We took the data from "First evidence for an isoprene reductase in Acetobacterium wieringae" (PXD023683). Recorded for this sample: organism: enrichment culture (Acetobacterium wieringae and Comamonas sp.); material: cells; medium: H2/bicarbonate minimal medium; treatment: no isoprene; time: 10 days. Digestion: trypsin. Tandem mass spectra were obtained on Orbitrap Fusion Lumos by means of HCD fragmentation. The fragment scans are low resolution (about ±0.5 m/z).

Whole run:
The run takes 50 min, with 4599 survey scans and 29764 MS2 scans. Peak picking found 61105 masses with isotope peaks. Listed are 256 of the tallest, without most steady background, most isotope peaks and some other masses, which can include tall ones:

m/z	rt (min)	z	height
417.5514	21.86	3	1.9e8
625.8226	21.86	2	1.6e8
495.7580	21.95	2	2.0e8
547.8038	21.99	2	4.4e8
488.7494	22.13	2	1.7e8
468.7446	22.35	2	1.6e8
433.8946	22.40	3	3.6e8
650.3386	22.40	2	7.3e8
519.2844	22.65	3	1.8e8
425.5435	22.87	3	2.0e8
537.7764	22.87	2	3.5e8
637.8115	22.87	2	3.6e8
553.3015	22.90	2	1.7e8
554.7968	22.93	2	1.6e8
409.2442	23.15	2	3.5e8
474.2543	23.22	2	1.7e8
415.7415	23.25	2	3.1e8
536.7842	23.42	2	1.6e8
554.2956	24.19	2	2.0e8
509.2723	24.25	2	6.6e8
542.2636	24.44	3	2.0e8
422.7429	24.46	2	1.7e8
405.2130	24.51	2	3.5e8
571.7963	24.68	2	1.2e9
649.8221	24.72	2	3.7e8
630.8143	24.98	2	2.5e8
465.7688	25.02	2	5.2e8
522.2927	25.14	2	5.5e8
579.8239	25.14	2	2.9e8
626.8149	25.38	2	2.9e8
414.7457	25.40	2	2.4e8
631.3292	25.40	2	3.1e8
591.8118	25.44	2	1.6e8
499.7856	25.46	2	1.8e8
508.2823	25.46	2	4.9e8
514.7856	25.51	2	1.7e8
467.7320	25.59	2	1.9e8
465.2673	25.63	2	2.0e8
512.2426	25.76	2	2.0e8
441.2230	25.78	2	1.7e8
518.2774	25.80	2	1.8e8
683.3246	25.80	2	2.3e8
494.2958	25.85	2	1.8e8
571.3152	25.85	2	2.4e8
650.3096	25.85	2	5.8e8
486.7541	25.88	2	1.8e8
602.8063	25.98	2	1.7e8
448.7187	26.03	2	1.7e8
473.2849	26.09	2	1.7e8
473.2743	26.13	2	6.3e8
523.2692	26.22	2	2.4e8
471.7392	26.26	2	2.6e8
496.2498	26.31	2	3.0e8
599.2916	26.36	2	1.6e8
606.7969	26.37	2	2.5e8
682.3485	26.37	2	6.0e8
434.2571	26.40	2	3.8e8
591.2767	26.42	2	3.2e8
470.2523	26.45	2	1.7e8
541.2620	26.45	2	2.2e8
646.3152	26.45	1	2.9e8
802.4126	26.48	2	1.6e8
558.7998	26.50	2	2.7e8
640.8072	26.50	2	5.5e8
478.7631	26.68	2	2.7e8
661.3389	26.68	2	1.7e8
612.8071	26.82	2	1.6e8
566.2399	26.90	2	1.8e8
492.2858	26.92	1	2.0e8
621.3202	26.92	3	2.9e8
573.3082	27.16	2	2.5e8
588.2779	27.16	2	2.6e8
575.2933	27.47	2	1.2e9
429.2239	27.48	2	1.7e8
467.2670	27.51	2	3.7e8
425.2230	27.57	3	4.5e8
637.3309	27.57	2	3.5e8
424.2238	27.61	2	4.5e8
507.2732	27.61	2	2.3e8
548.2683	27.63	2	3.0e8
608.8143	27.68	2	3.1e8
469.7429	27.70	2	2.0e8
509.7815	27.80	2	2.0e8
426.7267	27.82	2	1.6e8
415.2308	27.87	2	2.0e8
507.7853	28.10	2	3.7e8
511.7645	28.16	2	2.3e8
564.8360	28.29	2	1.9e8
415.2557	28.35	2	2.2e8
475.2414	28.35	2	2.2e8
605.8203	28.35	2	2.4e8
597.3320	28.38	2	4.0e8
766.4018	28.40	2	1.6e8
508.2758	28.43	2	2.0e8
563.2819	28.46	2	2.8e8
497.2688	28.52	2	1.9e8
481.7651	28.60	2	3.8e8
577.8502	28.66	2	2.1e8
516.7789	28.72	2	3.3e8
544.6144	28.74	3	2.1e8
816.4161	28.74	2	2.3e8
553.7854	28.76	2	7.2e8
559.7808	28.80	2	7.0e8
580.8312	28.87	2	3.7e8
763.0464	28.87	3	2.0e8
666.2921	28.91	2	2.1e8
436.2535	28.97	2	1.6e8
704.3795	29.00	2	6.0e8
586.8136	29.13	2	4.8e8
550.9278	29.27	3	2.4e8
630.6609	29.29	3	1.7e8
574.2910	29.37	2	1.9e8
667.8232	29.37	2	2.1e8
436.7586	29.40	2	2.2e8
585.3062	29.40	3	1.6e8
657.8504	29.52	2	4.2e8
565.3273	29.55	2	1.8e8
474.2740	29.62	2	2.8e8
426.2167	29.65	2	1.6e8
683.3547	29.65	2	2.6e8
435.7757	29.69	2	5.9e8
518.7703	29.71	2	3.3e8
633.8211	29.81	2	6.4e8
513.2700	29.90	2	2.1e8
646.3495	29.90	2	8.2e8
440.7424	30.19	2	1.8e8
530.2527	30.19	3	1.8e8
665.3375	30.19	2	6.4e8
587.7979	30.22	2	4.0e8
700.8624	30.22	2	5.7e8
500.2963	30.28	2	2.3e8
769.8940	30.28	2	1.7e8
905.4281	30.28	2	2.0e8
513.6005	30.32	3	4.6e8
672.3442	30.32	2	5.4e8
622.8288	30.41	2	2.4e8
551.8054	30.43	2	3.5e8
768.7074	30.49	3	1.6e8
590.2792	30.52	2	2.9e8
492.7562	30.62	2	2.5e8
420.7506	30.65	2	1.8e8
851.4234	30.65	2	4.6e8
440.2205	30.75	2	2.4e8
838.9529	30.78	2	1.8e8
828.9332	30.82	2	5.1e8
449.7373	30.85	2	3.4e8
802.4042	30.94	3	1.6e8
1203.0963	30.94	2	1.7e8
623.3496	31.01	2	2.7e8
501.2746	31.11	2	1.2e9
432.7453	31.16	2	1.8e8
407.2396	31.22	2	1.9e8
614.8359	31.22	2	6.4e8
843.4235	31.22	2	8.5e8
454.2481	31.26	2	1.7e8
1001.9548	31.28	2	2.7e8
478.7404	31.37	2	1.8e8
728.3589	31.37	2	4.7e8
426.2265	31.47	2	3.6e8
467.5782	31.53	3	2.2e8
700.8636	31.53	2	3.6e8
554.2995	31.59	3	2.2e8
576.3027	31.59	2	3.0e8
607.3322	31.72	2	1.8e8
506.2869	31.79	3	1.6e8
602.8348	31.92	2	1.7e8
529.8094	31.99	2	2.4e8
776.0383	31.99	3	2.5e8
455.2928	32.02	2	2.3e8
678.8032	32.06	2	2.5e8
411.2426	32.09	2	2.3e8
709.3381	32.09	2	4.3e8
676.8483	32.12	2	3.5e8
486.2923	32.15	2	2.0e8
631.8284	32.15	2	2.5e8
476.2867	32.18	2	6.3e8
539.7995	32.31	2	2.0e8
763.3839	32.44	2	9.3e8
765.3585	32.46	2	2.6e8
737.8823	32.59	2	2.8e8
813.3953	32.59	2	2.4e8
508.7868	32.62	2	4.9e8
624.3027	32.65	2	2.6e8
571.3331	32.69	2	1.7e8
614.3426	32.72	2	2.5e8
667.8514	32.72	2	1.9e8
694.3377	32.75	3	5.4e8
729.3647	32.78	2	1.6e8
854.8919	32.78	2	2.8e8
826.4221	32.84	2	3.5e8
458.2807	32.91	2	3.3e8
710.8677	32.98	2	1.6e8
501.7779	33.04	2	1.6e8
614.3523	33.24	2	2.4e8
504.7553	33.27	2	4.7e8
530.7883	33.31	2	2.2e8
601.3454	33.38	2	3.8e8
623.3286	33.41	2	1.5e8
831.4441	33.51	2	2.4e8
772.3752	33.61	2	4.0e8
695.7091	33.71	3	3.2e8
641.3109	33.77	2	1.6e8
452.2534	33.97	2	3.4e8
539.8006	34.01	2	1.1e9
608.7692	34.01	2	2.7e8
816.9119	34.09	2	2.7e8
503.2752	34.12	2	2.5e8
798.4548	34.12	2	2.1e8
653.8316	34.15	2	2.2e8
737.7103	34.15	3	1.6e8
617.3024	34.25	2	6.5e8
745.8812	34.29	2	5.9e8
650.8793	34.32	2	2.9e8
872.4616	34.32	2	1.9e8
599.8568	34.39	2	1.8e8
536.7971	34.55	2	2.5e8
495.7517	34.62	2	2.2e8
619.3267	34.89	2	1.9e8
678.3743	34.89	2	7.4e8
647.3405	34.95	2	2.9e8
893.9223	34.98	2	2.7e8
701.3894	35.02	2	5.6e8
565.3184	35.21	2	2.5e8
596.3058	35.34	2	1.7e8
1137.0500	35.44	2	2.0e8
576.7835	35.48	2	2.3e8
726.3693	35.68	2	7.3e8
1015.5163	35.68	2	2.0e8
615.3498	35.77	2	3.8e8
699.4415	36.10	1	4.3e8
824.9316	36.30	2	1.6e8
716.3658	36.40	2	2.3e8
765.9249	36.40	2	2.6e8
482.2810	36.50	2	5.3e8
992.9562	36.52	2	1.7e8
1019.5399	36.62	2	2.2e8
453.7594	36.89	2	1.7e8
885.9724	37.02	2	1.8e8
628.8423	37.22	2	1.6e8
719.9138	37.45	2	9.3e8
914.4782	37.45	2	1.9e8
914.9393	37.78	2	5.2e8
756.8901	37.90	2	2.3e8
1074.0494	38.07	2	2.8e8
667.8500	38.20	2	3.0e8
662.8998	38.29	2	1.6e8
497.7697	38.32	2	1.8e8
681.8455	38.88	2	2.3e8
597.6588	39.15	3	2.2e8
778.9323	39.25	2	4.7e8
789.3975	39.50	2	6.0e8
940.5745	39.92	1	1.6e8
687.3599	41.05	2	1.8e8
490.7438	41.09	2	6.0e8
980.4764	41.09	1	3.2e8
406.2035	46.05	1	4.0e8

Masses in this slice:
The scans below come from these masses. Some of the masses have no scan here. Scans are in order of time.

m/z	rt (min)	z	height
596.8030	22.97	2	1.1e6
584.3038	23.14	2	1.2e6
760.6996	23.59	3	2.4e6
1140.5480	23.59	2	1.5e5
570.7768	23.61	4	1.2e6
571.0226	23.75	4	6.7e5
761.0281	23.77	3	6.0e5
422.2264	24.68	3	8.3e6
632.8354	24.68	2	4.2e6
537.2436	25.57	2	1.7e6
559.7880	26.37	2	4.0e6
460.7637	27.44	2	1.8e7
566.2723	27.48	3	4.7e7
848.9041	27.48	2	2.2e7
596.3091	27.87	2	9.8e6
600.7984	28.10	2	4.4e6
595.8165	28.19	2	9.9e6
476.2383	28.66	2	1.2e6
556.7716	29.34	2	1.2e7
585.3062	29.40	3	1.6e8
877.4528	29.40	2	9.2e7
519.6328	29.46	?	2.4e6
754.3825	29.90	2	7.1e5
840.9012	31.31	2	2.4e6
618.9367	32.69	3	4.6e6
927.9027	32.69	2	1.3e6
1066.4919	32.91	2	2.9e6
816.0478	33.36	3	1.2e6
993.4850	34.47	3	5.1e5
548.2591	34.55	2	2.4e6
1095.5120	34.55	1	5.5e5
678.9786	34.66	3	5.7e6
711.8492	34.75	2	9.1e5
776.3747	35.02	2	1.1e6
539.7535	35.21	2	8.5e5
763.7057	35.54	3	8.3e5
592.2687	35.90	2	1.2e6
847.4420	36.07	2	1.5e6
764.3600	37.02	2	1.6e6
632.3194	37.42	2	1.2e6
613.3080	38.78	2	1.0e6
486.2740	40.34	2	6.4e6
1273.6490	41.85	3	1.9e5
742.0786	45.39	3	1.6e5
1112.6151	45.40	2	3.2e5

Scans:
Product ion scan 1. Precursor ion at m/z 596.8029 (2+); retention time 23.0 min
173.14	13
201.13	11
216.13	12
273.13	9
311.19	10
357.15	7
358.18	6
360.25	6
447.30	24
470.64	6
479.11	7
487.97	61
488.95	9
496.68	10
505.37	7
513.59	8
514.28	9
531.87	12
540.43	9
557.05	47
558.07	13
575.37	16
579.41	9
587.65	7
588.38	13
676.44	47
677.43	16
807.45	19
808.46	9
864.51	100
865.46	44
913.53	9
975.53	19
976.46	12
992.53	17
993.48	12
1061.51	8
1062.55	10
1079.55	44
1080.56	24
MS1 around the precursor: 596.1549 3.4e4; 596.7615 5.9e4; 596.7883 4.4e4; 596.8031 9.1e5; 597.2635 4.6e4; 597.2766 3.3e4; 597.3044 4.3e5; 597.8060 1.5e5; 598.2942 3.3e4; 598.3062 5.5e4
What each peak is: y3 (360.25) | y4 (447.30) | y5 (575.37) | y6 (676.44) | y7 (807.45) | y8 (864.51) | y9 (992.53) | y10 (1079.55) | y10++ (540.43) | b2 (201.13) | y9-NH3 (975.53) | y9-H2O++ (487.97) | y10-H2O (1061.51) | y10-NH3 (1062.55) | b3-H2O (311.19) | a2 (173.14) | precursor-H2O++ (587.65) | y6 iso1 (677.43) | y7 iso1 (808.46) | y8 iso1 (865.46) | y9-NH3 iso1 (976.46) | y9 iso1 (993.48) | y10 iso1 (1080.56)
Assignment: ISQGMTQSNVK
Posterior probability: 99%

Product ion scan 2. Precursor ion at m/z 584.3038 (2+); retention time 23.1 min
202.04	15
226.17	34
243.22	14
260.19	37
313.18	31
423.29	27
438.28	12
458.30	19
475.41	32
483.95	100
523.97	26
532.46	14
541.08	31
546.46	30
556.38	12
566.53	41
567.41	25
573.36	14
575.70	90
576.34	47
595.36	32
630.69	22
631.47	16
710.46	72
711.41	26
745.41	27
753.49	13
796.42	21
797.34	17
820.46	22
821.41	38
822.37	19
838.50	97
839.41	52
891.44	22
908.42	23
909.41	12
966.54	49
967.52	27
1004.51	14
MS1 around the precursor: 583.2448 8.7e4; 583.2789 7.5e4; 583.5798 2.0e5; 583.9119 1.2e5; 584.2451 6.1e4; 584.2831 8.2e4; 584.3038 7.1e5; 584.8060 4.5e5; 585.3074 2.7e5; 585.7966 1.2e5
What each peak is: y2 (260.19) | y3 (423.29) | y5 (595.36) | y6 (710.46) | y7 (838.50) | y8 (966.54) | y8++ (483.95) | y9++ (541.08) | b2 (202.04) | b4 (458.30) | b5 (573.36) | b7 (745.41) | b8 (908.42) | y2-NH3 (243.22) | y7-H2O (820.46) | b3-NH3 (313.18) | b8-NH3 (891.44) | b9-NH3 (1004.51) | precursor-H2O++ (575.70) | y6 iso1 (711.41) | y7 iso1 (839.41) | b8 iso1 (909.41) | y8 iso1 (967.52)
Assignment: SNKQDTAYLK
Posterior probability: 99%

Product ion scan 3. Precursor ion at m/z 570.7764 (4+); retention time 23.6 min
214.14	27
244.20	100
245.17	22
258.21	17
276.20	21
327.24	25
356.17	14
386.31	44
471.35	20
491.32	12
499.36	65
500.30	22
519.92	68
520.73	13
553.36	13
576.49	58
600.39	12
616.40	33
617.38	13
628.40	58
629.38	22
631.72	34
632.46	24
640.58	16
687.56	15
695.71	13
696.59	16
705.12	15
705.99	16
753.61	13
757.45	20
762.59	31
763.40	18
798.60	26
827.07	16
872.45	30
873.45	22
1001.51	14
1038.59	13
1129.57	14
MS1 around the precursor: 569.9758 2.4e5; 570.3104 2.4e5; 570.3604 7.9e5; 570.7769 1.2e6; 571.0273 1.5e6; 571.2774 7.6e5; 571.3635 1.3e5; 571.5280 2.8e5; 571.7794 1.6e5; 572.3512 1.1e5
What each peak is: y2 (276.20) | y5 (616.40) | y8++ (491.32) | y9 (1038.59) | y9++ (519.92) | y10++ (576.49) | y11++ (640.58) | y12++ (705.12) | y13++ (762.59) | y14++ (827.07) | b2 (214.14) | b4 (386.31) | b5 (499.36) | b6 (628.40) | b7 (757.45) | b8 (872.45) | b9 (1001.51) | b10 (1129.57) | y2-H2O (258.21) | a5 (471.35) | a6 (600.39) | y13-H2O++ or y6 (753.61) | b5 iso1 (500.30) | y5 iso1 (617.38) | b6 iso1 (629.38)
Assignment: RGTALEEDEQLGNNHPKDEK
Posterior probability: 99%

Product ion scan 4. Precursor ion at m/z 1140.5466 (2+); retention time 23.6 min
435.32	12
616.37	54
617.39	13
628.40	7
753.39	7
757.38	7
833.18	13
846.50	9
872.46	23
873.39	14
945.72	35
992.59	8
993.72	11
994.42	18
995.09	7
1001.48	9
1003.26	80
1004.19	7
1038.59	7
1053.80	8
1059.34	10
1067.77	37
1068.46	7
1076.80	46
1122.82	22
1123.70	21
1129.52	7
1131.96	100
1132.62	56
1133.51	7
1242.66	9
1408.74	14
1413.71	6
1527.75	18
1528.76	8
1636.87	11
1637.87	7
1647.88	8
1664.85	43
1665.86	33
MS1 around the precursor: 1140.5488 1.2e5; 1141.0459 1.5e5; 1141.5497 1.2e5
The same neutral mass as scan 3, in a different charge state and at about the same time. Recurring here: that scan's b6, b7, b8, b9, b10, y5 and y9.
What each peak is: y5 (616.37) | y6 (753.39) | y9 (1038.59) | y12 (1408.74) | b6 (628.40) | b7 (757.38) | b8 (872.46) | b9 (1001.48) | b10 (1129.52) | b11 (1242.66) | b13 (1413.71) | b14 (1527.75) | b15 (1664.85) | b15++ (833.18) | b17++ (945.72) | b18++ (1003.26) | b19++ (1067.77) | b15-NH3 (1647.88) | a15 (1636.87) | precursor-H2O++ (1131.96) | y5 iso1 (617.39) | b8 iso1 (873.39) | b14 iso1 (1528.76) | b15 iso1 (1665.86)
Assignment: RGTALEEDEQLGNNHPKDEK
Posterior probability: 99%

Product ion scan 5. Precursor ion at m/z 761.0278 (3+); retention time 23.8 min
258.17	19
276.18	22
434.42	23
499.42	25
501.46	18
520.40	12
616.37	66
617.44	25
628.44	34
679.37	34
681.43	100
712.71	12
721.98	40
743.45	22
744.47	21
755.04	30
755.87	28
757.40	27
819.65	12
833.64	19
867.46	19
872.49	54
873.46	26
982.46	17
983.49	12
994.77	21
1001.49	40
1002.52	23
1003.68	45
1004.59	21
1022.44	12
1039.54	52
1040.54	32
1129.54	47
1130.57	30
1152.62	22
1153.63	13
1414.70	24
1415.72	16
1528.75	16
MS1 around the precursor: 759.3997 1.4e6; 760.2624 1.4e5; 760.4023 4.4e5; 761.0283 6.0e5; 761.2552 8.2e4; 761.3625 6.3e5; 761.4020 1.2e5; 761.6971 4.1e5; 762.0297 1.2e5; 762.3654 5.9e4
Against scan 4, this peptide measures about 0.98 Da heavier. The peaks in common include that scan's b6, b7, b8, b9, b10, b15++, b18++ and y5.
What each peak is: y2 (276.18) | y5 (616.37) | y7 (867.46) | y7++ (434.42) | y8 (982.46) | y9 (1039.54) | y9++ (520.40) | y10 (1152.62) | b5 (499.42) | b6 (628.44) | b7 (757.40) | b8 (872.49) | b9 (1001.49) | b9++ (501.46) | b10 (1129.54) | b13 (1414.70) | b14 (1528.75) | b15++ (833.64) | b18++ (1003.68) | b19+++ (712.71) | y2-H2O (258.17) | y9-NH3 (1022.44) | b18-H2O++ (994.77) | precursor-H2O+++ (755.04) | y5 iso1 (617.44) | b8 iso1 (873.46) | b9 iso1 (1002.52) | y9 iso1 (1040.54) | b10 iso1 (1130.57) | y10 iso1 (1153.63) | b13 iso1 (1415.72)
Assignment: RGTALEEDEQLGN[Deamidated]NHPKDEK
Posterior probability: 95%

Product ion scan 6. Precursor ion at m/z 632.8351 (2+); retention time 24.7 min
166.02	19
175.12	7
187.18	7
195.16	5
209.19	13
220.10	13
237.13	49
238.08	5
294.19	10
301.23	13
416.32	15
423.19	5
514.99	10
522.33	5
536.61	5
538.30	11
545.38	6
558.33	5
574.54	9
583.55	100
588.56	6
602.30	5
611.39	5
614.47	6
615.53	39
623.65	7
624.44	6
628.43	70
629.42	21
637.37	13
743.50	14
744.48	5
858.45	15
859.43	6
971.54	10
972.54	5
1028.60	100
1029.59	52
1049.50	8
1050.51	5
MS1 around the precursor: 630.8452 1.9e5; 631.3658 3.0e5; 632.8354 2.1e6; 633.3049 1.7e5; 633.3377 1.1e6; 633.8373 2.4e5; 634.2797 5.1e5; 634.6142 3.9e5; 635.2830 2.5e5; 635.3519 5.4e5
What each peak is: y1 (175.12) | y3 (416.32) | y5 (628.43) | y6 (743.50) | y7 (858.45) | y8 (971.54) | y9 (1028.60) | y9++ (514.99) | y10++ (583.55) | b2 (237.13) | b3 (294.19) | b5 (522.33) | b6 (637.37) | y5-NH3 (611.39) | y10-H2O++ (574.54) | b2-NH3 (220.10) | a2 (209.19) | y5 iso1 (629.42) | y6 iso1 (744.48) | y7 iso1 (859.43) | y8 iso1 (972.54) | y9 iso1 (1029.59)
Assignment: VHGLDDPDKIR
Posterior probability: 99%

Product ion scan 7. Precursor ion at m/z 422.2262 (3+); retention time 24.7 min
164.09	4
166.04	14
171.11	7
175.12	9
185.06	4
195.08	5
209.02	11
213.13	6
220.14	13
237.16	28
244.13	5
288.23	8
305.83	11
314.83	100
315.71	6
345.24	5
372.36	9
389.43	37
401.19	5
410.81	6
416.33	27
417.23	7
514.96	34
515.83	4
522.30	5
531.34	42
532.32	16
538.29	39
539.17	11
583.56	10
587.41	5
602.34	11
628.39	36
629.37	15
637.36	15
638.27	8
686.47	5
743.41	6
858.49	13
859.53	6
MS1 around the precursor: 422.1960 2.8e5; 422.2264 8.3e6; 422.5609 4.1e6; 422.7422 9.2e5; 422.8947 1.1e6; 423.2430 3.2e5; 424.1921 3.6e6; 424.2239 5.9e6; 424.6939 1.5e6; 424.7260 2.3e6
The same neutral mass as scan 6, at another charge and at about the same time. Shared peaks include that scan's b6, y1, y3, y5, y6, y7, y9++ and y10++.
What each peak is: y1 (175.12) | y2 (288.23) | y3 (416.33) | y4 (531.34) | y5 (628.39) | y5++ (314.83) | y6 (743.41) | y6++ (372.36) | y7 (858.49) | y9++ (514.96) | y10++ (583.56) | y10+++ (389.43) | b2 (237.16) | b5 (522.30) | b6 (637.36) | y5-H2O++ (305.83) | b2-NH3 (220.14) | y3++ or a2 (209.02) | y3 iso1 (417.23) | y4 iso1 (532.32) | y5 iso1 (629.37) | b6 iso1 (638.27) | y7 iso1 (859.53)
Assignment: VHGLDDPDKIR
Posterior probability: 99%

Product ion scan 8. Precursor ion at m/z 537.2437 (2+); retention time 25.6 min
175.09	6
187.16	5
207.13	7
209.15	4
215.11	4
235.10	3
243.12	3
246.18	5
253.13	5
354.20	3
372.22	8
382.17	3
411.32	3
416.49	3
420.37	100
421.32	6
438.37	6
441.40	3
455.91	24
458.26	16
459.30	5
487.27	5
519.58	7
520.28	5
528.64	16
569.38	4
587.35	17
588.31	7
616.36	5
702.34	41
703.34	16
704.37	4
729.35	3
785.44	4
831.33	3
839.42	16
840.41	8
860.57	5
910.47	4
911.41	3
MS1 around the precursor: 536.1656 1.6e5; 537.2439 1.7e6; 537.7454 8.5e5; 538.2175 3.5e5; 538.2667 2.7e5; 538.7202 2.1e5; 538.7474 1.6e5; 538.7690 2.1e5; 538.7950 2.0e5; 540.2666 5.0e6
What each peak is: y1 (175.09) | y3 (458.26) | y4 (587.35) | y5 (702.34) | y6 (839.42) | y6++ (420.37) | y7 (910.47) | y7++ (455.91) | b2 (235.10) | b3 (372.22) | b4 (487.27) | b5 (616.36) | y4-H2O (569.38) | b3-H2O (354.20) | a2 (207.13) | y5 iso1 (703.34) | y6 iso1 (840.41) | y7 iso1 (911.41)
Assignment: YAHDEPWR
Posterior probability: 99%

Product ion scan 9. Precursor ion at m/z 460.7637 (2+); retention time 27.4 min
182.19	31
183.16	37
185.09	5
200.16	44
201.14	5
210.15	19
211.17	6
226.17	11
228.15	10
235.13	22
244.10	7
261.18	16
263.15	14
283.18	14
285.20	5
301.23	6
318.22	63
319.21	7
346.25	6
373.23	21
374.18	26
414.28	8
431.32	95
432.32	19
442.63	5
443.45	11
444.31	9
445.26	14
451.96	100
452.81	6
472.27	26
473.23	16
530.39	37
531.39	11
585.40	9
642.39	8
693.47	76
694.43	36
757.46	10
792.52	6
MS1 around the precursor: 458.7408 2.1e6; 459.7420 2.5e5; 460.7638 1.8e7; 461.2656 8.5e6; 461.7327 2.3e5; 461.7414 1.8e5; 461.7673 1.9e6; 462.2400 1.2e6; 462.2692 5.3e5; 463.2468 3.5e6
What each peak is: y2 (261.18) | y3 (318.22) | y4 (431.32) | y5 (530.39) | y6 (693.47) | y7 (792.52) | b2 (228.15) | y2-NH3 (244.10) | y3-NH3 (301.23) | y4-NH3 (414.28) | b2-H2O (210.15) | b3-H2O (373.23) | b3-NH3 (374.18) | b4-H2O (472.27) | b5-H2O (585.40) | b6-H2O (642.39) | b7-NH3 (757.46) | a2 (200.16) | precursor-H2O++ (451.96) | y4 iso1 (432.32) | y5 iso1 (531.39) | y6 iso1 (694.43)
Assignment: QVYVIGNK
Posterior probability: 99%

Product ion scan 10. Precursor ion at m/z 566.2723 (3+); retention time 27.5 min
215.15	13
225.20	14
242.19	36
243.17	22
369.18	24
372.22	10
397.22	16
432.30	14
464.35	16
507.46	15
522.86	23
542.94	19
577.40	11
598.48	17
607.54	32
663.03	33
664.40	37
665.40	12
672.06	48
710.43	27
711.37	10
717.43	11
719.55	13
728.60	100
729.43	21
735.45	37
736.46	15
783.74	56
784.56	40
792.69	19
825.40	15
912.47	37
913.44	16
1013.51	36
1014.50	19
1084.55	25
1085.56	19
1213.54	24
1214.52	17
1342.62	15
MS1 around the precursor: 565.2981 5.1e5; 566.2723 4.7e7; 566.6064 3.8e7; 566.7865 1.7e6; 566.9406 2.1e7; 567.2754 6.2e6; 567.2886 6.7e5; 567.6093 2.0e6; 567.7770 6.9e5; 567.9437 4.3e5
What each peak is: y3 (432.30) | y5 (710.43) | y6 (825.40) | y7 (912.47) | y8 (1013.51) | y8++ (507.46) | y9 (1084.55) | y9++ (542.94) | y10 (1213.54) | y10++ (607.54) | y11 (1342.62) | y11++ (672.06) | y12++ (728.60) | y13++ (792.69) | b2 (242.19) | y10-H2O++ (598.48) | y11-H2O++ (663.03) | y12-H2O++ (719.55) | b2-NH3 (225.20) | y7 iso1 (913.44) | y8 iso1 (1014.50) | y9 iso1 (1085.56) | y10 iso1 (1214.52)
Assignment: IQIEEATSDYDREK
Posterior probability: 99%

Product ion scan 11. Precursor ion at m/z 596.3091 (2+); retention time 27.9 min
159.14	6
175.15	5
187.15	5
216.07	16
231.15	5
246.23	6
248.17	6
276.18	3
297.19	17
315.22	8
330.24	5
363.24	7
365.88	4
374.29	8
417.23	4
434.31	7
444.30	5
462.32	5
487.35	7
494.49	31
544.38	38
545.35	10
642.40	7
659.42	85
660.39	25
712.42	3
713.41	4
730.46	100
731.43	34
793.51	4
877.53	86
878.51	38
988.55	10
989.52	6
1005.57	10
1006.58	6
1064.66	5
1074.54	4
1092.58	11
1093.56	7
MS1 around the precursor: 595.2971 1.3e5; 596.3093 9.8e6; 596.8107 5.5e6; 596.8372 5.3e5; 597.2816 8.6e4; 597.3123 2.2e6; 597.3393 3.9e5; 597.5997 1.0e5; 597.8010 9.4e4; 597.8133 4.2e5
What each peak is: y1 (175.15) | y2 (246.23) | y3 (374.29) | y4 (487.35) | y5 (544.38) | y6 (659.42) | y6++ (330.24) | y7 (730.46) | y7++ (365.88) | y8 (877.53) | y9 (1005.57) | y10 (1092.58) | b2 (187.15) | b3 (315.22) | b4 (462.32) | y6-NH3 (642.40) | y7-H2O (712.42) | y7-NH3 (713.41) | y9-NH3 (988.55) | y10-H2O (1074.54) | b3-H2O (297.19) | b4-H2O (444.30) | a2 (159.14) | a4 (434.31) | y5 iso1 (545.35) | y6 iso1 (660.39) | y7 iso1 (731.43) | y8 iso1 (878.51) | y9 iso1 (1006.58) | y10 iso1 (1093.56)
Assignment: VSQFAN[Deamidated]GLQAR
Posterior probability: 98%

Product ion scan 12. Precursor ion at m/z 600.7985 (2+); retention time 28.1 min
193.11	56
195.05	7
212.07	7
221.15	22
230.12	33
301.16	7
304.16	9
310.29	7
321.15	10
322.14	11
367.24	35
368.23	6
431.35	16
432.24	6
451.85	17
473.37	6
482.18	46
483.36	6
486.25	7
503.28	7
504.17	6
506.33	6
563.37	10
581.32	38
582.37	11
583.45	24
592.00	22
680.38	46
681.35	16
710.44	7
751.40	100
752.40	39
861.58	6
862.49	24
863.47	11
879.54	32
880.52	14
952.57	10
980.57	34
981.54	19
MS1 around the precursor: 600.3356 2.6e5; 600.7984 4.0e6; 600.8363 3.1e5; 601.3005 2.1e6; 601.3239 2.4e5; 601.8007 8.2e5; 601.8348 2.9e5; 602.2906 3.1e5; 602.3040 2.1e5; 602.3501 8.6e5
What each peak is: y2 (310.29) | y3 (367.24) | y4 (482.18) | y5 (581.32) | y6 (680.38) | y7 (751.40) | y8 (879.54) | y9 (980.57) | b2 (221.15) | b3 (322.14) | y8-H2O (861.58) | y8-NH3 (862.49) | y8-H2O++ (431.35) | b3-H2O (304.16) | b5-H2O (503.28) | a2 (193.11) | y5-H2O or y10-H2O++ (563.37) | precursor-H2O++ (592.00) | y3 iso1 (368.23) | y4 iso1 (483.36) | y5 iso1 (582.37) | y6 iso1 (681.35) | y7 iso1 (752.40) | y8-NH3 iso1 (863.47) | y8 iso1 (880.52) | y9 iso1 (981.54)
Assignment: GYTQAVVDGYK
Posterior probability: 99%

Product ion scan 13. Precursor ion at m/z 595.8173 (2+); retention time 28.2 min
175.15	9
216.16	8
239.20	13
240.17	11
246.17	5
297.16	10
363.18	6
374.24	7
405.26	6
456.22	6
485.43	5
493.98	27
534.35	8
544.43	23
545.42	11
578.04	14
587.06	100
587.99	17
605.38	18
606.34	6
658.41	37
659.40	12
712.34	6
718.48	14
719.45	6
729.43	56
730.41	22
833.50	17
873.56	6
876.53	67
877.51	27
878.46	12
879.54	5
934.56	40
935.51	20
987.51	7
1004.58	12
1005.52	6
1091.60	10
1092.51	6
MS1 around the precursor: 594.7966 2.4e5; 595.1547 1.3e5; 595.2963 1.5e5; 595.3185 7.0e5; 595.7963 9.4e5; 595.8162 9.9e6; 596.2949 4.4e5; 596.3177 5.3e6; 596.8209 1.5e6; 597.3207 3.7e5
Compared with scan 11, this peptide measures about 0.98 Da lighter. Recurring here: scan 11's y1, y2, y3 and y5.
What each peak is: y1 (175.15) | y2 (246.17) | y3 (374.24) | y5 (544.43) | y6 (658.41) | y7 (729.43) | y8 (876.53) | y9 (1004.58) | y10 (1091.60) | y7-NH3 (712.34) | y9-NH3 (987.51) | b3-H2O (297.16) | precursor-H2O++ (587.06) | y5 iso1 (545.42) | y6 iso1 (659.40) | y7 iso1 (730.41) | y8 iso1 (877.51) | y9 iso1 (1005.52) | y10 iso1 (1092.51)
Assignment: VSQFANGLQAR
Posterior probability: 99%

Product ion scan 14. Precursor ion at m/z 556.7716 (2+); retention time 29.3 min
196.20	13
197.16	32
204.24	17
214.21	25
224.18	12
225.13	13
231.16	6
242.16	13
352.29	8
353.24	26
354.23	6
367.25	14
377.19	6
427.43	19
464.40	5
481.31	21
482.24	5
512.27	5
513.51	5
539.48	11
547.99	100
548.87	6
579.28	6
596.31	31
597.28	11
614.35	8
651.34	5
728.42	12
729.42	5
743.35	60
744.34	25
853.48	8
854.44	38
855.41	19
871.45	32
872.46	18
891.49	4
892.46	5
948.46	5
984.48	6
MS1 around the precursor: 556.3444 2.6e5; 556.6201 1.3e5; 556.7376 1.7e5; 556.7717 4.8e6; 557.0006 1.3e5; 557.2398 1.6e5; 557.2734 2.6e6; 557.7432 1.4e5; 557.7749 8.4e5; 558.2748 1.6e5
What each peak is: y2 (204.24) | y3 (367.25) | y4 (481.31) | y5 (596.31) | y6 (743.35) | y7 (871.45) | y8 (984.48) | b2 (242.16) | y4-NH3 (464.40) | y5-NH3 (579.28) | y7-H2O (853.48) | y7-NH3 (854.44) | y7-H2O++ (427.43) | b2-H2O (224.18) | b2-NH3 (225.13) | b3-H2O (352.29) | b3-NH3 (353.24) | b5-H2O (614.35) | b6-H2O (728.42) | b7-H2O (891.49) | b7-NH3 (892.46) | b8-H2O (948.46) | a2 (214.21) | precursor-H2O++ (547.99) | b3-NH3 iso1 (354.23) | y4 iso1 (482.24) | y5 iso1 (597.28) | y6 iso1 (744.34) | y7-NH3 iso1 (855.41) | y7 iso1 (872.46)
Assignment: QLQFDNYGK
Posterior probability: 99%

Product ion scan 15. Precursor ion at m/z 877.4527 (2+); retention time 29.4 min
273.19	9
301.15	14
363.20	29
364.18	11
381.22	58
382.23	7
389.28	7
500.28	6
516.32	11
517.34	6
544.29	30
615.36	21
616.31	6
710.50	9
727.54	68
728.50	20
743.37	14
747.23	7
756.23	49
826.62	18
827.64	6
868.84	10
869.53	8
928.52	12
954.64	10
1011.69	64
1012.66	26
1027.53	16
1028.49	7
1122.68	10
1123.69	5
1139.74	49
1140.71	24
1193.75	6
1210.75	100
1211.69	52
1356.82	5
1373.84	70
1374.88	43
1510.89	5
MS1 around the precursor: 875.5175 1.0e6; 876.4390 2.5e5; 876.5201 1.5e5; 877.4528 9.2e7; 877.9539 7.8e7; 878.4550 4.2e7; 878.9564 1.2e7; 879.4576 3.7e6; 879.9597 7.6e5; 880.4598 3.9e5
What each peak is: y3 (389.28) | y4 (517.34) | y6 (727.54) | y7 (826.62) | y8 (954.64) | y9 (1011.69) | y10 (1139.74) | y11 (1210.75) | y12 (1373.84) | y13 (1510.89) | y13++ (756.23) | b3 (381.22) | b4 (544.29) | b5 (615.36) | b6 (743.37) | b8 (928.52) | b9 (1027.53) | y4-NH3 (500.28) | y6-NH3 (710.50) | y10-NH3 (1122.68) | y11-NH3 (1193.75) | y12-NH3 (1356.82) | y13-H2O++ (747.23) | b3-H2O (363.20) | a4 (516.32) | precursor-H2O++ (868.84) | b3 iso1 (382.23) | b5 iso1 (616.31) | y6 iso1 (728.50) | y7 iso1 (827.64) | y9 iso1 (1012.66) | b9 iso1 (1028.49) | y10-NH3 iso1 (1123.69) | y10 iso1 (1140.71) | y11 iso1 (1211.69) | y12 iso1 (1374.88)
Assignment: NEHYAQGQVPLQTLR
Posterior probability: 99%

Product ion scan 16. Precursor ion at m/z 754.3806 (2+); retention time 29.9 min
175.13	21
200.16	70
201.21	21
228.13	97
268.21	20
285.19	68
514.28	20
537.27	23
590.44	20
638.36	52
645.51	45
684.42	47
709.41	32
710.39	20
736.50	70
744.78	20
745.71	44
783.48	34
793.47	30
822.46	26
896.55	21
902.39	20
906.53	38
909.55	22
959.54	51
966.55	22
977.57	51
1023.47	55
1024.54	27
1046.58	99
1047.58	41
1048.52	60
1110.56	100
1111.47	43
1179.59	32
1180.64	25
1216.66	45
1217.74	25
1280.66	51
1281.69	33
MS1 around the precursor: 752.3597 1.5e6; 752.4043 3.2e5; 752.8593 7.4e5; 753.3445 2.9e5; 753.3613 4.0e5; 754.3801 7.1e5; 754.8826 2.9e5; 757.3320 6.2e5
What each peak is: y1 (175.13) | y4 (537.27) | y5 (638.36) | y6 (709.41) | y7 (822.46) | y8 (909.55) | y9 (966.55) | y10 (1023.47) | y11 (1110.56) | y13 (1280.66) | b2 (228.13) | b3 (285.19) | b3-NH3 (268.21) | a2 (200.16) | a6 (514.28) | precursor-H2O++ (745.71) | y10 iso1 (1024.54) | y11 iso1 (1111.47) | y13 iso1 (1281.69)
Assignment: NLGLSGGSLATSM[Oxidation]QR
Posterior probability: 99%

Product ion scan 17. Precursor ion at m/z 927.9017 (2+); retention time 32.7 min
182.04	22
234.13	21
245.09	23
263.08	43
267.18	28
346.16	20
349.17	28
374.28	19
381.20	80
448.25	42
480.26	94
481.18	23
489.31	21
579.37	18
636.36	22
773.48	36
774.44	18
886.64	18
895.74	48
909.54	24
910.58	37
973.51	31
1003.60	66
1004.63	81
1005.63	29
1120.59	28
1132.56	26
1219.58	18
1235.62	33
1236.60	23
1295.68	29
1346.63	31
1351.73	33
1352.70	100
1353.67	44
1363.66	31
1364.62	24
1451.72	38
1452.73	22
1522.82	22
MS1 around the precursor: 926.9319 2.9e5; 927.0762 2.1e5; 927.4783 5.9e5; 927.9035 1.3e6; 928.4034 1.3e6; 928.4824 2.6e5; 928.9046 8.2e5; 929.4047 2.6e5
What each peak is: y3 (374.28) | y4 (489.31) | y5 (636.36) | y6 (773.48) | y8 (973.51) | y9 (1120.59) | y10 (1235.62) | y11 (1363.66) | b2 (263.08) | b10 (1219.58) | y11-NH3 (1346.63) | b2-H2O (245.09) | b3-H2O (346.16) | y6 iso1 (774.44) | y10 iso1 (1236.60) | y11 iso1 (1364.62)
Assignment: DM[Oxidation]TQQDFAEHFDLNK
Posterior probability: 99%

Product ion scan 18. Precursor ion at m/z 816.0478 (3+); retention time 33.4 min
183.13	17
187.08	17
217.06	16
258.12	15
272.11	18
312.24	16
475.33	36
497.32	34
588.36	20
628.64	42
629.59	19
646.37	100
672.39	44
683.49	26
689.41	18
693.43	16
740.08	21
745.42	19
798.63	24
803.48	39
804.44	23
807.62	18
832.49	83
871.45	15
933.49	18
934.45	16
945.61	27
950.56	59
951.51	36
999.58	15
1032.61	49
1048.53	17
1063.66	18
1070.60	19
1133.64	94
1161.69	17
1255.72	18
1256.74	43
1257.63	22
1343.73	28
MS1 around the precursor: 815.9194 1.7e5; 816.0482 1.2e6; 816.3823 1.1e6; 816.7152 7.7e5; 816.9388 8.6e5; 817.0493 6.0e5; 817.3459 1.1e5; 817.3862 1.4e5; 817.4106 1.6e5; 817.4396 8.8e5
What each peak is: y4 (475.33) | y5 (588.36) | y6 (689.41) | y7 (803.48) | y8 (950.56) | y9 (1063.66) | b2 (217.06) | y2-NH3 (258.12) | y6-NH3 (672.39) | y8-NH3 (933.49) | b12-H2O++ (683.49) | b13-H2O++ (740.08) | y7 iso1 (804.44) | y8 iso1 (951.51)
Assignment: TDDETM[Oxidation]KTTNETIFNTIAEQK
Posterior probability: 90%

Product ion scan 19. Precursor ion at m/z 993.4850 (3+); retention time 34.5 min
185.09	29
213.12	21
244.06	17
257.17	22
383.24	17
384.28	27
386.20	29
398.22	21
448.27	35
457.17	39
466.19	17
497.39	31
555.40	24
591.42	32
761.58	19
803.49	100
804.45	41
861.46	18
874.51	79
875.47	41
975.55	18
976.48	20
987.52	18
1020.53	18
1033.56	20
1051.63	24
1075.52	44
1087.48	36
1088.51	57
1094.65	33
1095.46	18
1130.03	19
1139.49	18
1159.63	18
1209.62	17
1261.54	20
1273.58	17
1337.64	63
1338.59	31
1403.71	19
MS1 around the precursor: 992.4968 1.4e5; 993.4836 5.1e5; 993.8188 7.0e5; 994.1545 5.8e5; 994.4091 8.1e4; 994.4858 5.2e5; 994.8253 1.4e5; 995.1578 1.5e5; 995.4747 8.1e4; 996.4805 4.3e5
What each peak is: y7 (591.42) | y9 (803.49) | y10 (874.51) | y12 (1094.65) | y13 (1209.62) | y15 (1337.64) | b2 (213.12) | b6 (497.39) | b11 (1051.63) | b22++ (1088.51) | b11-H2O (1033.56) | y11-NH3 or y21-NH3++ (1020.53) | precursor-H2O+++ (987.52) | y9 iso1 (804.45) | y10 iso1 (875.47) | y12 iso1 (1095.46) | y15 iso1 (1338.59)
Assignment: VIVGGAPVTQEYANEIGADGYAPDAGSSAAK
Posterior probability: 90%

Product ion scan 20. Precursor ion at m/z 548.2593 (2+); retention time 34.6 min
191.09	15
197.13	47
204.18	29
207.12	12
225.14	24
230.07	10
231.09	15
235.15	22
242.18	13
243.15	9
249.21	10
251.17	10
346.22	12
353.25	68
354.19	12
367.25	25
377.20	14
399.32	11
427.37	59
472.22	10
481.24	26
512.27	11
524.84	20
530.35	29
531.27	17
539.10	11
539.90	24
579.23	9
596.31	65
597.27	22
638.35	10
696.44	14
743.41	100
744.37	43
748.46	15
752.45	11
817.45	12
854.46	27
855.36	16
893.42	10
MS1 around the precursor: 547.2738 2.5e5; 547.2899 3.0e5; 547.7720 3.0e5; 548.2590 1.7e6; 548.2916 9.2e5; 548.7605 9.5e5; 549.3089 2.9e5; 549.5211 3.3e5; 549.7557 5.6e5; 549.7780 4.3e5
Compared with scan 14, the neutral mass is about 17.02 Da lighter. Recurring here: that scan's y2, y3, y4, y5 and y6. Shifted by that mass: that scan's b2 to 225.14.
What each peak is: y2 (204.18) | y3 (367.25) | y4 (481.24) | y5 (596.31) | y6 (743.41) | b2 (225.14) | b3 (353.25) | y7-NH3 (854.46) | y7-H2O++ (427.37) | b2-H2O (207.12) | a2 (197.13) | b3 iso1 (354.19) | y6 iso1 (744.37) | y7-NH3 iso1 (855.36)
Assignment: [Gln->pyro-Glu]-QLQFDNYGK
Posterior probability: 99%

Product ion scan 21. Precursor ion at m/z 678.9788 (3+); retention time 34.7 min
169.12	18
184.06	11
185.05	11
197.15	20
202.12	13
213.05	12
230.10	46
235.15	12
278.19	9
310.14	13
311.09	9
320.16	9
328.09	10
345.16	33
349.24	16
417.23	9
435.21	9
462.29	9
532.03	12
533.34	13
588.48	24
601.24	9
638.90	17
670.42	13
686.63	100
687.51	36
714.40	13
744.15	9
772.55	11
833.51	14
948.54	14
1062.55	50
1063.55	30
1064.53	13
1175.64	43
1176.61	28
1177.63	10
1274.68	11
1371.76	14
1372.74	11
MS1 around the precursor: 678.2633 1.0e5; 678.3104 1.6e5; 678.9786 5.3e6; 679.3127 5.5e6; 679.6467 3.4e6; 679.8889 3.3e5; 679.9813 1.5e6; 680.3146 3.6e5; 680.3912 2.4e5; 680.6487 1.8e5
What each peak is: y2 (278.19) | y3 (349.24) | y4 (462.29) | y5 (533.34) | y6 (670.42) | y7 (833.51) | y7++ (417.23) | y8 (948.54) | y9 (1062.55) | y9++ (532.03) | y10 (1175.64) | y10++ (588.48) | y11 (1274.68) | y12 (1371.76) | y12++ (686.63) | y13++ (744.15) | y14++ (772.55) | b2 (230.10) | b3 (345.16) | b2-NH3 (213.05) | b3-NH3 (328.09) | a2 (202.12) | y9 iso1 (1063.55) | y10 iso1 (1176.61) | y12 iso1 (1372.74)
Assignment: NDDFGDPVINDYHAIAMK
Posterior probability: 99%

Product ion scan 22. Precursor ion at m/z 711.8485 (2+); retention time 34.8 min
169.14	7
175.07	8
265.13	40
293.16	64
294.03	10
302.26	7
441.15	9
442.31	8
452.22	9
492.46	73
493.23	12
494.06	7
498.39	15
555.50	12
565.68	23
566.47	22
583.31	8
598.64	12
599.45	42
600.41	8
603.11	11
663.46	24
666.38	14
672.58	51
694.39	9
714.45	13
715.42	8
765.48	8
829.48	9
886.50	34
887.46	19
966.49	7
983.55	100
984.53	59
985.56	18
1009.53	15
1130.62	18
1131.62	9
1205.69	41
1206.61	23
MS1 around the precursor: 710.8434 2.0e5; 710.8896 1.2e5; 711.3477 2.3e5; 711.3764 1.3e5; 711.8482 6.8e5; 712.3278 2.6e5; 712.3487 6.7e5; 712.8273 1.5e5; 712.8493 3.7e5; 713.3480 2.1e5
What each peak is: y1 (175.07) | y4 (498.39) | y5 (599.45) | y6 (714.45) | y7 (829.48) | y8 (886.50) | y9 (983.55) | y9++ (492.46) | y10 (1130.62) | y10++ (565.68) | b2 (293.16) | y9-NH3 (966.49) | a2 (265.13) | y5 iso1 (600.41) | y8 iso1 (887.46) | y9 iso1 (984.53) | y10 iso1 (1131.62)
Assignment: YEFPGDDTPIIR
Posterior probability: 99%

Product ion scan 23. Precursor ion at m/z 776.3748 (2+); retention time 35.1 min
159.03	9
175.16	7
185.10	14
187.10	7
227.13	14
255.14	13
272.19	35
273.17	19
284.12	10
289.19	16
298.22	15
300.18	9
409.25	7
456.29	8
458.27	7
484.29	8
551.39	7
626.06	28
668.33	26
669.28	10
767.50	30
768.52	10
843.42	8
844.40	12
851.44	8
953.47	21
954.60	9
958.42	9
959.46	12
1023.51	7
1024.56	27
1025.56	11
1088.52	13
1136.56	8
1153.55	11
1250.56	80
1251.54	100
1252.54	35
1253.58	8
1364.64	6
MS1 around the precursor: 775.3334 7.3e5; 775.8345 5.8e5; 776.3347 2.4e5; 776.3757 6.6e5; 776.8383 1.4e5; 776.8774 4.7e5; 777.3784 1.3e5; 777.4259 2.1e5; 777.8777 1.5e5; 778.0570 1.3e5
What each peak is: y3 (409.25) | y6 (668.33) | y8 (953.47) | y9 (1024.56) | y10 (1153.55) | y11 (1250.56) | y11++ (626.06) | y10-NH3 (1136.56) | b2-H2O (185.10) | b3-H2O (284.12) | imm. W (159.03) | y6 iso1 (669.28) | y8 iso1 (954.60) | y9 iso1 (1025.56)
Assignment: TTVPEAWVGSDFSR
Posterior probability: 99%

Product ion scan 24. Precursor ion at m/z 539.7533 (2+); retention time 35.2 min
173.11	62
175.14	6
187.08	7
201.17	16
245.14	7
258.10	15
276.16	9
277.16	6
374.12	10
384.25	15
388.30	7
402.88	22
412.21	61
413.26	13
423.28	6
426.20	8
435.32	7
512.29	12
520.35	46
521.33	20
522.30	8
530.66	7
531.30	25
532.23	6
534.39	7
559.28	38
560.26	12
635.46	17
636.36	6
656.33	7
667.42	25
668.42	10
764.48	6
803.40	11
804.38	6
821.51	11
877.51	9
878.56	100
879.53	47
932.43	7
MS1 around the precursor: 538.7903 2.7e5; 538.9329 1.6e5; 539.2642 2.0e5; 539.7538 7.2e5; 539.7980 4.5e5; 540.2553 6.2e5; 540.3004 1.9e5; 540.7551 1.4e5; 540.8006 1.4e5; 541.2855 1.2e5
What each peak is: y2 (276.16) | y3 (423.28) | y4 (520.35) | y5 (667.42) | y6++ (402.88) | b3 (412.21) | b4 (559.28) | b5 (656.33) | b6 (803.40) | b7 (932.43) | b2-NH3 (258.10) | a3 (384.25) | b3 iso1 (413.26) | y4 iso1 (521.33) | b4 iso1 (560.26) | y5 iso1 (668.42)
Assignment: [Gln->pyro-Glu]-QYHFPFEK
Posterior probability: 95%

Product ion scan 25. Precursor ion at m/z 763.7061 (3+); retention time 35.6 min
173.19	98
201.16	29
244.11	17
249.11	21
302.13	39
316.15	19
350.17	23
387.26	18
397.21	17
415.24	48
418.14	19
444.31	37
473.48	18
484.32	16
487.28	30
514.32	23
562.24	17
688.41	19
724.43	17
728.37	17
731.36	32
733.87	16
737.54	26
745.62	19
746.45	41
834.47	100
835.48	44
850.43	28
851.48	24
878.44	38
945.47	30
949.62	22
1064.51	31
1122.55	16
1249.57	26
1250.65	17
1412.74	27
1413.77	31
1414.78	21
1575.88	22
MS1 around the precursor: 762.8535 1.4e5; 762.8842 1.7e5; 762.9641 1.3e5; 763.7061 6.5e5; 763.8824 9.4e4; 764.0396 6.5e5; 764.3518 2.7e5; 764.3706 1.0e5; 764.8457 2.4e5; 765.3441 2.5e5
What each peak is: y3 (397.21) | y6 (737.54) | y7 (834.47) | y12 (1412.74) | y13 (1575.88) | b2 (201.16) | b3 (316.15) | b4 (387.26) | b13++ (728.37) | b5-H2O (484.32) | a2 (173.19) | y7 iso1 (835.48)
Assignment: SIDADIVYSTFDQPPENHIK
Posterior probability: 90%

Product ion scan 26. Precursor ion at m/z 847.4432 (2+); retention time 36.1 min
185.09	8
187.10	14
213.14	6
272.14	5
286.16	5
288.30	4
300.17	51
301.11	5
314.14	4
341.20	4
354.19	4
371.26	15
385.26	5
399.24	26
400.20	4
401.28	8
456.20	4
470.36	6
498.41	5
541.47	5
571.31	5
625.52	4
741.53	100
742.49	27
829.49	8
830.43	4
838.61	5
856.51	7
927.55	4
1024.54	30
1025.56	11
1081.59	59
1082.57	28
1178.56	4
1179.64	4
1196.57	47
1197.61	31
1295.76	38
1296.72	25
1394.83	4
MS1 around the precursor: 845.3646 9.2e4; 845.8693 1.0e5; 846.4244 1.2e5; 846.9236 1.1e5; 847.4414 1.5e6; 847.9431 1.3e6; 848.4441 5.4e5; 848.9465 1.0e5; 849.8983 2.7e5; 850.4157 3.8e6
What each peak is: y2 (288.30) | y3 (401.28) | y6 (741.53) | y7 (856.51) | y8 (927.55) | y9 (1024.54) | y10 (1081.59) | y10++ (541.47) | y11 (1196.57) | y12 (1295.76) | y13 (1394.83) | b2 (187.10) | b3 (300.17) | b4 (399.24) | b12 (1178.56) | a3 (272.14) | a4 (371.26) | a5 (470.36) | b4 iso1 (400.20) | y6 iso1 (742.49) | y9 iso1 (1025.56) | y10 iso1 (1082.57) | y11 iso1 (1197.61) | y12 iso1 (1296.72)
Assignment: GELVVDGPADPQDILR
Posterior probability: 99%

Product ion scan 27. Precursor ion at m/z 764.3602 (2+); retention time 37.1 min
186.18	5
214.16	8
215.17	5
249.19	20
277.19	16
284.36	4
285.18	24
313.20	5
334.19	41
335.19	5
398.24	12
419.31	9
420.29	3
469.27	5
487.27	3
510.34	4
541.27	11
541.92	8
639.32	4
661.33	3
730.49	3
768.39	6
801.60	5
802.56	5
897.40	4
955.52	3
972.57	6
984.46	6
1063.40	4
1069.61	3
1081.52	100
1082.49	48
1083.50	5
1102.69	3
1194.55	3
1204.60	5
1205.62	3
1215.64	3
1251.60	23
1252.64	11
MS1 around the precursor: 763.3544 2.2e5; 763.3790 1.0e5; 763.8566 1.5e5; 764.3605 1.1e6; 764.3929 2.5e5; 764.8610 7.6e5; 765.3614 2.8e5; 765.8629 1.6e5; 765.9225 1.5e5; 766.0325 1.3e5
What each peak is: y4 (510.34) | y5 (639.32) | y6 (768.39) | y7 (897.40) | y8 (984.46) | y9 (1081.52) | y9++ (541.27) | y10 (1194.55) | y11 (1251.60) | b2 (277.19) | b3 (334.19) | y2-H2O (214.16) | y9-H2O (1063.40) | a2 (249.19) | a4 (419.31) | y9 iso1 (1082.49) | y11 iso1 (1252.64)
Assignment: YLGLPSEEEFMGR
Posterior probability: 99%

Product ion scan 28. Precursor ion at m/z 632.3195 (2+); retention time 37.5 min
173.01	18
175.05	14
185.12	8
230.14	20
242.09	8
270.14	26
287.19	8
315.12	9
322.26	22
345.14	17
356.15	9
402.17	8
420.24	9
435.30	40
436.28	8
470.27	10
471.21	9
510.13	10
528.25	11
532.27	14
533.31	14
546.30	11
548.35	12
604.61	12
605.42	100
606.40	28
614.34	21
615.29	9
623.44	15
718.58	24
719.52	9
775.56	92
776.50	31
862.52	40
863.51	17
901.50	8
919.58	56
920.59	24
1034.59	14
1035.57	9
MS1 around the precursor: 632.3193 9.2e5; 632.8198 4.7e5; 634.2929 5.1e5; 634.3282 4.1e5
What each peak is: y1 (175.05) | y2 (322.26) | y3 (435.30) | y4 (548.35) | y5 (605.42) | y6 (718.58) | y7 (775.56) | y8 (862.52) | y9 (919.58) | y10 (1034.59) | b2 (173.01) | b3 (230.14) | b4 (345.14) | b5 (402.17) | y9-H2O (901.50) | b7-H2O (528.25) | b7 or y11++ (546.30) | precursor-H2O++ (623.44) | y3 iso1 (436.28) | y5 iso1 (606.40) | y6 iso1 (719.52) | y7 iso1 (776.50) | y8 iso1 (863.51) | y9 iso1 (920.59) | y10 iso1 (1035.57)
Assignment: DGGDGSGIGIIFR
Posterior probability: 99%

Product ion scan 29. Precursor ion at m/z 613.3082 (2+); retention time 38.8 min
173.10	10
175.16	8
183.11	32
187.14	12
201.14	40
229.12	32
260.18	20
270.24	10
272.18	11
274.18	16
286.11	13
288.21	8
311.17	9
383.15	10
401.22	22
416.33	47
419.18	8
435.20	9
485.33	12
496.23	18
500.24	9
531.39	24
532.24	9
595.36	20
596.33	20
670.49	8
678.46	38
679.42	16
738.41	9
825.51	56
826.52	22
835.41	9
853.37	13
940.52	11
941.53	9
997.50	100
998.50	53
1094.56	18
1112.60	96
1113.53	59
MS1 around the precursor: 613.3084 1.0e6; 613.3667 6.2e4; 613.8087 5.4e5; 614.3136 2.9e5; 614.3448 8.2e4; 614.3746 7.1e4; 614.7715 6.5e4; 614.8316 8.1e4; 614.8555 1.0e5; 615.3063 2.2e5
What each peak is: y2 (260.18) | y4 (416.33) | y5 (531.39) | y6 (678.46) | y7 (825.51) | y8 (940.52) | y9 (997.50) | y10 (1112.60) | b2 (229.12) | b3 (286.11) | b4 (401.22) | y10-H2O (1094.56) | b4-H2O (383.15) | a2 (201.14) | y5 iso1 (532.24) | y6 iso1 (679.42) | y7 iso1 (826.52) | y9 iso1 (998.50) | y10 iso1 (1113.53)
Assignment: LDGDFFDGVLK
Posterior probability: 99%

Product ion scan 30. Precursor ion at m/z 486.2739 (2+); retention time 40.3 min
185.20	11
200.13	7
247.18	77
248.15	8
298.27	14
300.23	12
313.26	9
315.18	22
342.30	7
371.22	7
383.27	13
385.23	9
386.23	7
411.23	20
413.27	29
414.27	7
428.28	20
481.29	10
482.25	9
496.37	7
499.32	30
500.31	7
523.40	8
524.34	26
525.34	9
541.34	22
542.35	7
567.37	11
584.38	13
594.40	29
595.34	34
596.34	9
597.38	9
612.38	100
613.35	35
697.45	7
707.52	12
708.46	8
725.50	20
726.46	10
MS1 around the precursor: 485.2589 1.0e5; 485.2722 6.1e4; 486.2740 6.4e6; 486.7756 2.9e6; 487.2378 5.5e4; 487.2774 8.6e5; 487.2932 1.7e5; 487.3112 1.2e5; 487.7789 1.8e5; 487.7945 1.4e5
What each peak is: y2 (247.18) | b2 (200.13) | b3 (315.18) | b4 (428.28) | b5 (541.34) | b6 (612.38) | b7 (725.50) | y3-H2O (342.30) | y4-H2O (413.27) | b4-NH3 (411.23) | b5-H2O (523.40) | b5-NH3 (524.34) | b6-H2O (594.40) | b6-NH3 (595.34) | b7-H2O (707.52) | a6 (584.38) | a7 (697.45) | y4-H2O iso1 (414.27) | b5-NH3 iso1 (525.34) | b5 iso1 (542.35) | b6-NH3 iso1 (596.34) | b6 iso1 (613.35) | b7 iso1 (726.46)
Assignment: QADILAIVE
Posterior probability: 99%

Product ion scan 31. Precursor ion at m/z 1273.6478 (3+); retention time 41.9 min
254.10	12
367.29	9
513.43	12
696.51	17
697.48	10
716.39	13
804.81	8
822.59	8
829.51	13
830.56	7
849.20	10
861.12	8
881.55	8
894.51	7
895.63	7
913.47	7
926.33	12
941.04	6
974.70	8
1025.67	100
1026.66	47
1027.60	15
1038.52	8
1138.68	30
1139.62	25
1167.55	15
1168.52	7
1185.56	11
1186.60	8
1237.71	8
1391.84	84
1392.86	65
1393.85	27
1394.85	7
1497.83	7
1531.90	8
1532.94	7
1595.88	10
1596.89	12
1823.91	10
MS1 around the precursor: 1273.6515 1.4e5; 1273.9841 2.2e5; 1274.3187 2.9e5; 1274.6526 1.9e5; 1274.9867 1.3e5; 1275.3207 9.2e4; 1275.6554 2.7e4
What each peak is: y6 (716.39) | y7 (829.51) | y9 (1025.67) | y9++ (513.43) | y10 (1138.68) | y11 (1237.71) | y13 (1391.84) | y13++ (696.51) | y15 (1595.88) | y17 (1823.91) | b12 (1185.56) | b15 (1497.83) | b17++ (849.20) | b9-H2O (894.51) | b11-H2O (1038.52) | b12-H2O (1167.55) | y7 iso1 (830.56) | y9 iso1 (1026.66) | y10 iso1 (1139.62) | b12-H2O iso1 (1168.52) | b12 iso1 (1186.60) | y13 iso1 (1392.86) | y15 iso1 (1596.89)
Assignment: IFSGSATTFGSEPNTQASLVDLGM[Oxidation]PGVLPVLNQEAVR
Posterior probability: 90%

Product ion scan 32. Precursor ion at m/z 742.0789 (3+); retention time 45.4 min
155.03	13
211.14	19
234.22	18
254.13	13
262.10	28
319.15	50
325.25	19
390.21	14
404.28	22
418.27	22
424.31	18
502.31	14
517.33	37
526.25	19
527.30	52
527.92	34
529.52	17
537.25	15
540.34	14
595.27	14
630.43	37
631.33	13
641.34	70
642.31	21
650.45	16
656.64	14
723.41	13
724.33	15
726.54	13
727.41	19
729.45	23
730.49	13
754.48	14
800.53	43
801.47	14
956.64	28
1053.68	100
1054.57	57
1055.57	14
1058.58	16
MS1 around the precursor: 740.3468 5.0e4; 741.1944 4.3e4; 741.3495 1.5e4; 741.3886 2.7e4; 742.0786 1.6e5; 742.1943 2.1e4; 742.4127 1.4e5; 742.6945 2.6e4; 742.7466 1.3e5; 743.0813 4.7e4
What each peak is: y4 (404.28) | y5 (517.33) | y6 (630.43) | y7 (729.45) | y8 (800.53) | y10 (956.64) | y11 (1053.68) | y11++ (527.30) | y13++ (641.34) | b2 (262.10) | b3 (319.15) | b4 (418.27) | b7 (727.41) | b10 (1058.58) | a2 (234.22) | a4 (390.21) | y6 iso1 (631.33) | y7 iso1 (730.49) | y8 iso1 (801.47) | y11 iso1 (1054.57)
Assignment: NFGVPLVTDDIPGVAVIIGEAK
Posterior probability: 99%

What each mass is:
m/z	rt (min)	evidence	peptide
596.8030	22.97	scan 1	ISQGMTQSNVK
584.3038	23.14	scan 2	SNKQDTAYLK
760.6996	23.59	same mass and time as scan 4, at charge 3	RGTALEEDEQLGNNHPKDEK
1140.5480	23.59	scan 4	RGTALEEDEQLGNNHPKDEK
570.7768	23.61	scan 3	RGTALEEDEQLGNNHPKDEK
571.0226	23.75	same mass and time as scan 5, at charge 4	RGTALEEDEQLGN[Deamidated]NHPKDEK
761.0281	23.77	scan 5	RGTALEEDEQLGN[Deamidated]NHPKDEK
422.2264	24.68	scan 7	VHGLDDPDKIR
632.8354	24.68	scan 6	VHGLDDPDKIR
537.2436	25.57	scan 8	YAHDEPWR
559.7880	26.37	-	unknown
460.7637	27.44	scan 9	QVYVIGNK
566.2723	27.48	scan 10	IQIEEATSDYDREK
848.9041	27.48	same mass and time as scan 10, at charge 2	IQIEEATSDYDREK
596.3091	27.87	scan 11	VSQFAN[Deamidated]GLQAR
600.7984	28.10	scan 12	GYTQAVVDGYK
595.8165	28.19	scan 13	VSQFANGLQAR
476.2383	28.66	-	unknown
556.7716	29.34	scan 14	QLQFDNYGK
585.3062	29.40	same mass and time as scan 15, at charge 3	NEHYAQGQVPLQTLR
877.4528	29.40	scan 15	NEHYAQGQVPLQTLR
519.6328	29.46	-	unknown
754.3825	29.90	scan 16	NLGLSGGSLATSM[Oxidation]QR
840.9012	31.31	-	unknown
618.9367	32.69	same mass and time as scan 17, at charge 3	DM[Oxidation]TQQDFAEHFDLNK
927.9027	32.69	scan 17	DM[Oxidation]TQQDFAEHFDLNK
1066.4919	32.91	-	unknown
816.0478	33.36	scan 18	TDDETM[Oxidation]KTTNETIFNTIAEQK
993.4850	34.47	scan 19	VIVGGAPVTQEYANEIGADGYAPDAGSSAAK
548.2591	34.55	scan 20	[Gln->pyro-Glu]-QLQFDNYGK
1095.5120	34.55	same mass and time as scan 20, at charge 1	[Gln->pyro-Glu]-QLQFDNYGK
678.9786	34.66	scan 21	NDDFGDPVINDYHAIAMK
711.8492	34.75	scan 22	YEFPGDDTPIIR
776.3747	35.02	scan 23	TTVPEAWVGSDFSR
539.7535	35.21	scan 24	[Gln->pyro-Glu]-QYHFPFEK
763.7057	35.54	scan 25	SIDADIVYSTFDQPPENHIK
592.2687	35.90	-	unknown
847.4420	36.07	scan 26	GELVVDGPADPQDILR
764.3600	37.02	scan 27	YLGLPSEEEFMGR
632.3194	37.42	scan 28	DGGDGSGIGIIFR
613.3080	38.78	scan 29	LDGDFFDGVLK
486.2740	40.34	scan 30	QADILAIVE
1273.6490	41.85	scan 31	IFSGSATTFGSEPNTQASLVDLGM[Oxidation]PGVLPVLNQEAVR
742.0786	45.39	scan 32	NFGVPLVTDDIPGVAVIIGEAK
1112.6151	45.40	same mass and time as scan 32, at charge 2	NFGVPLVTDDIPGVAVIIGEAK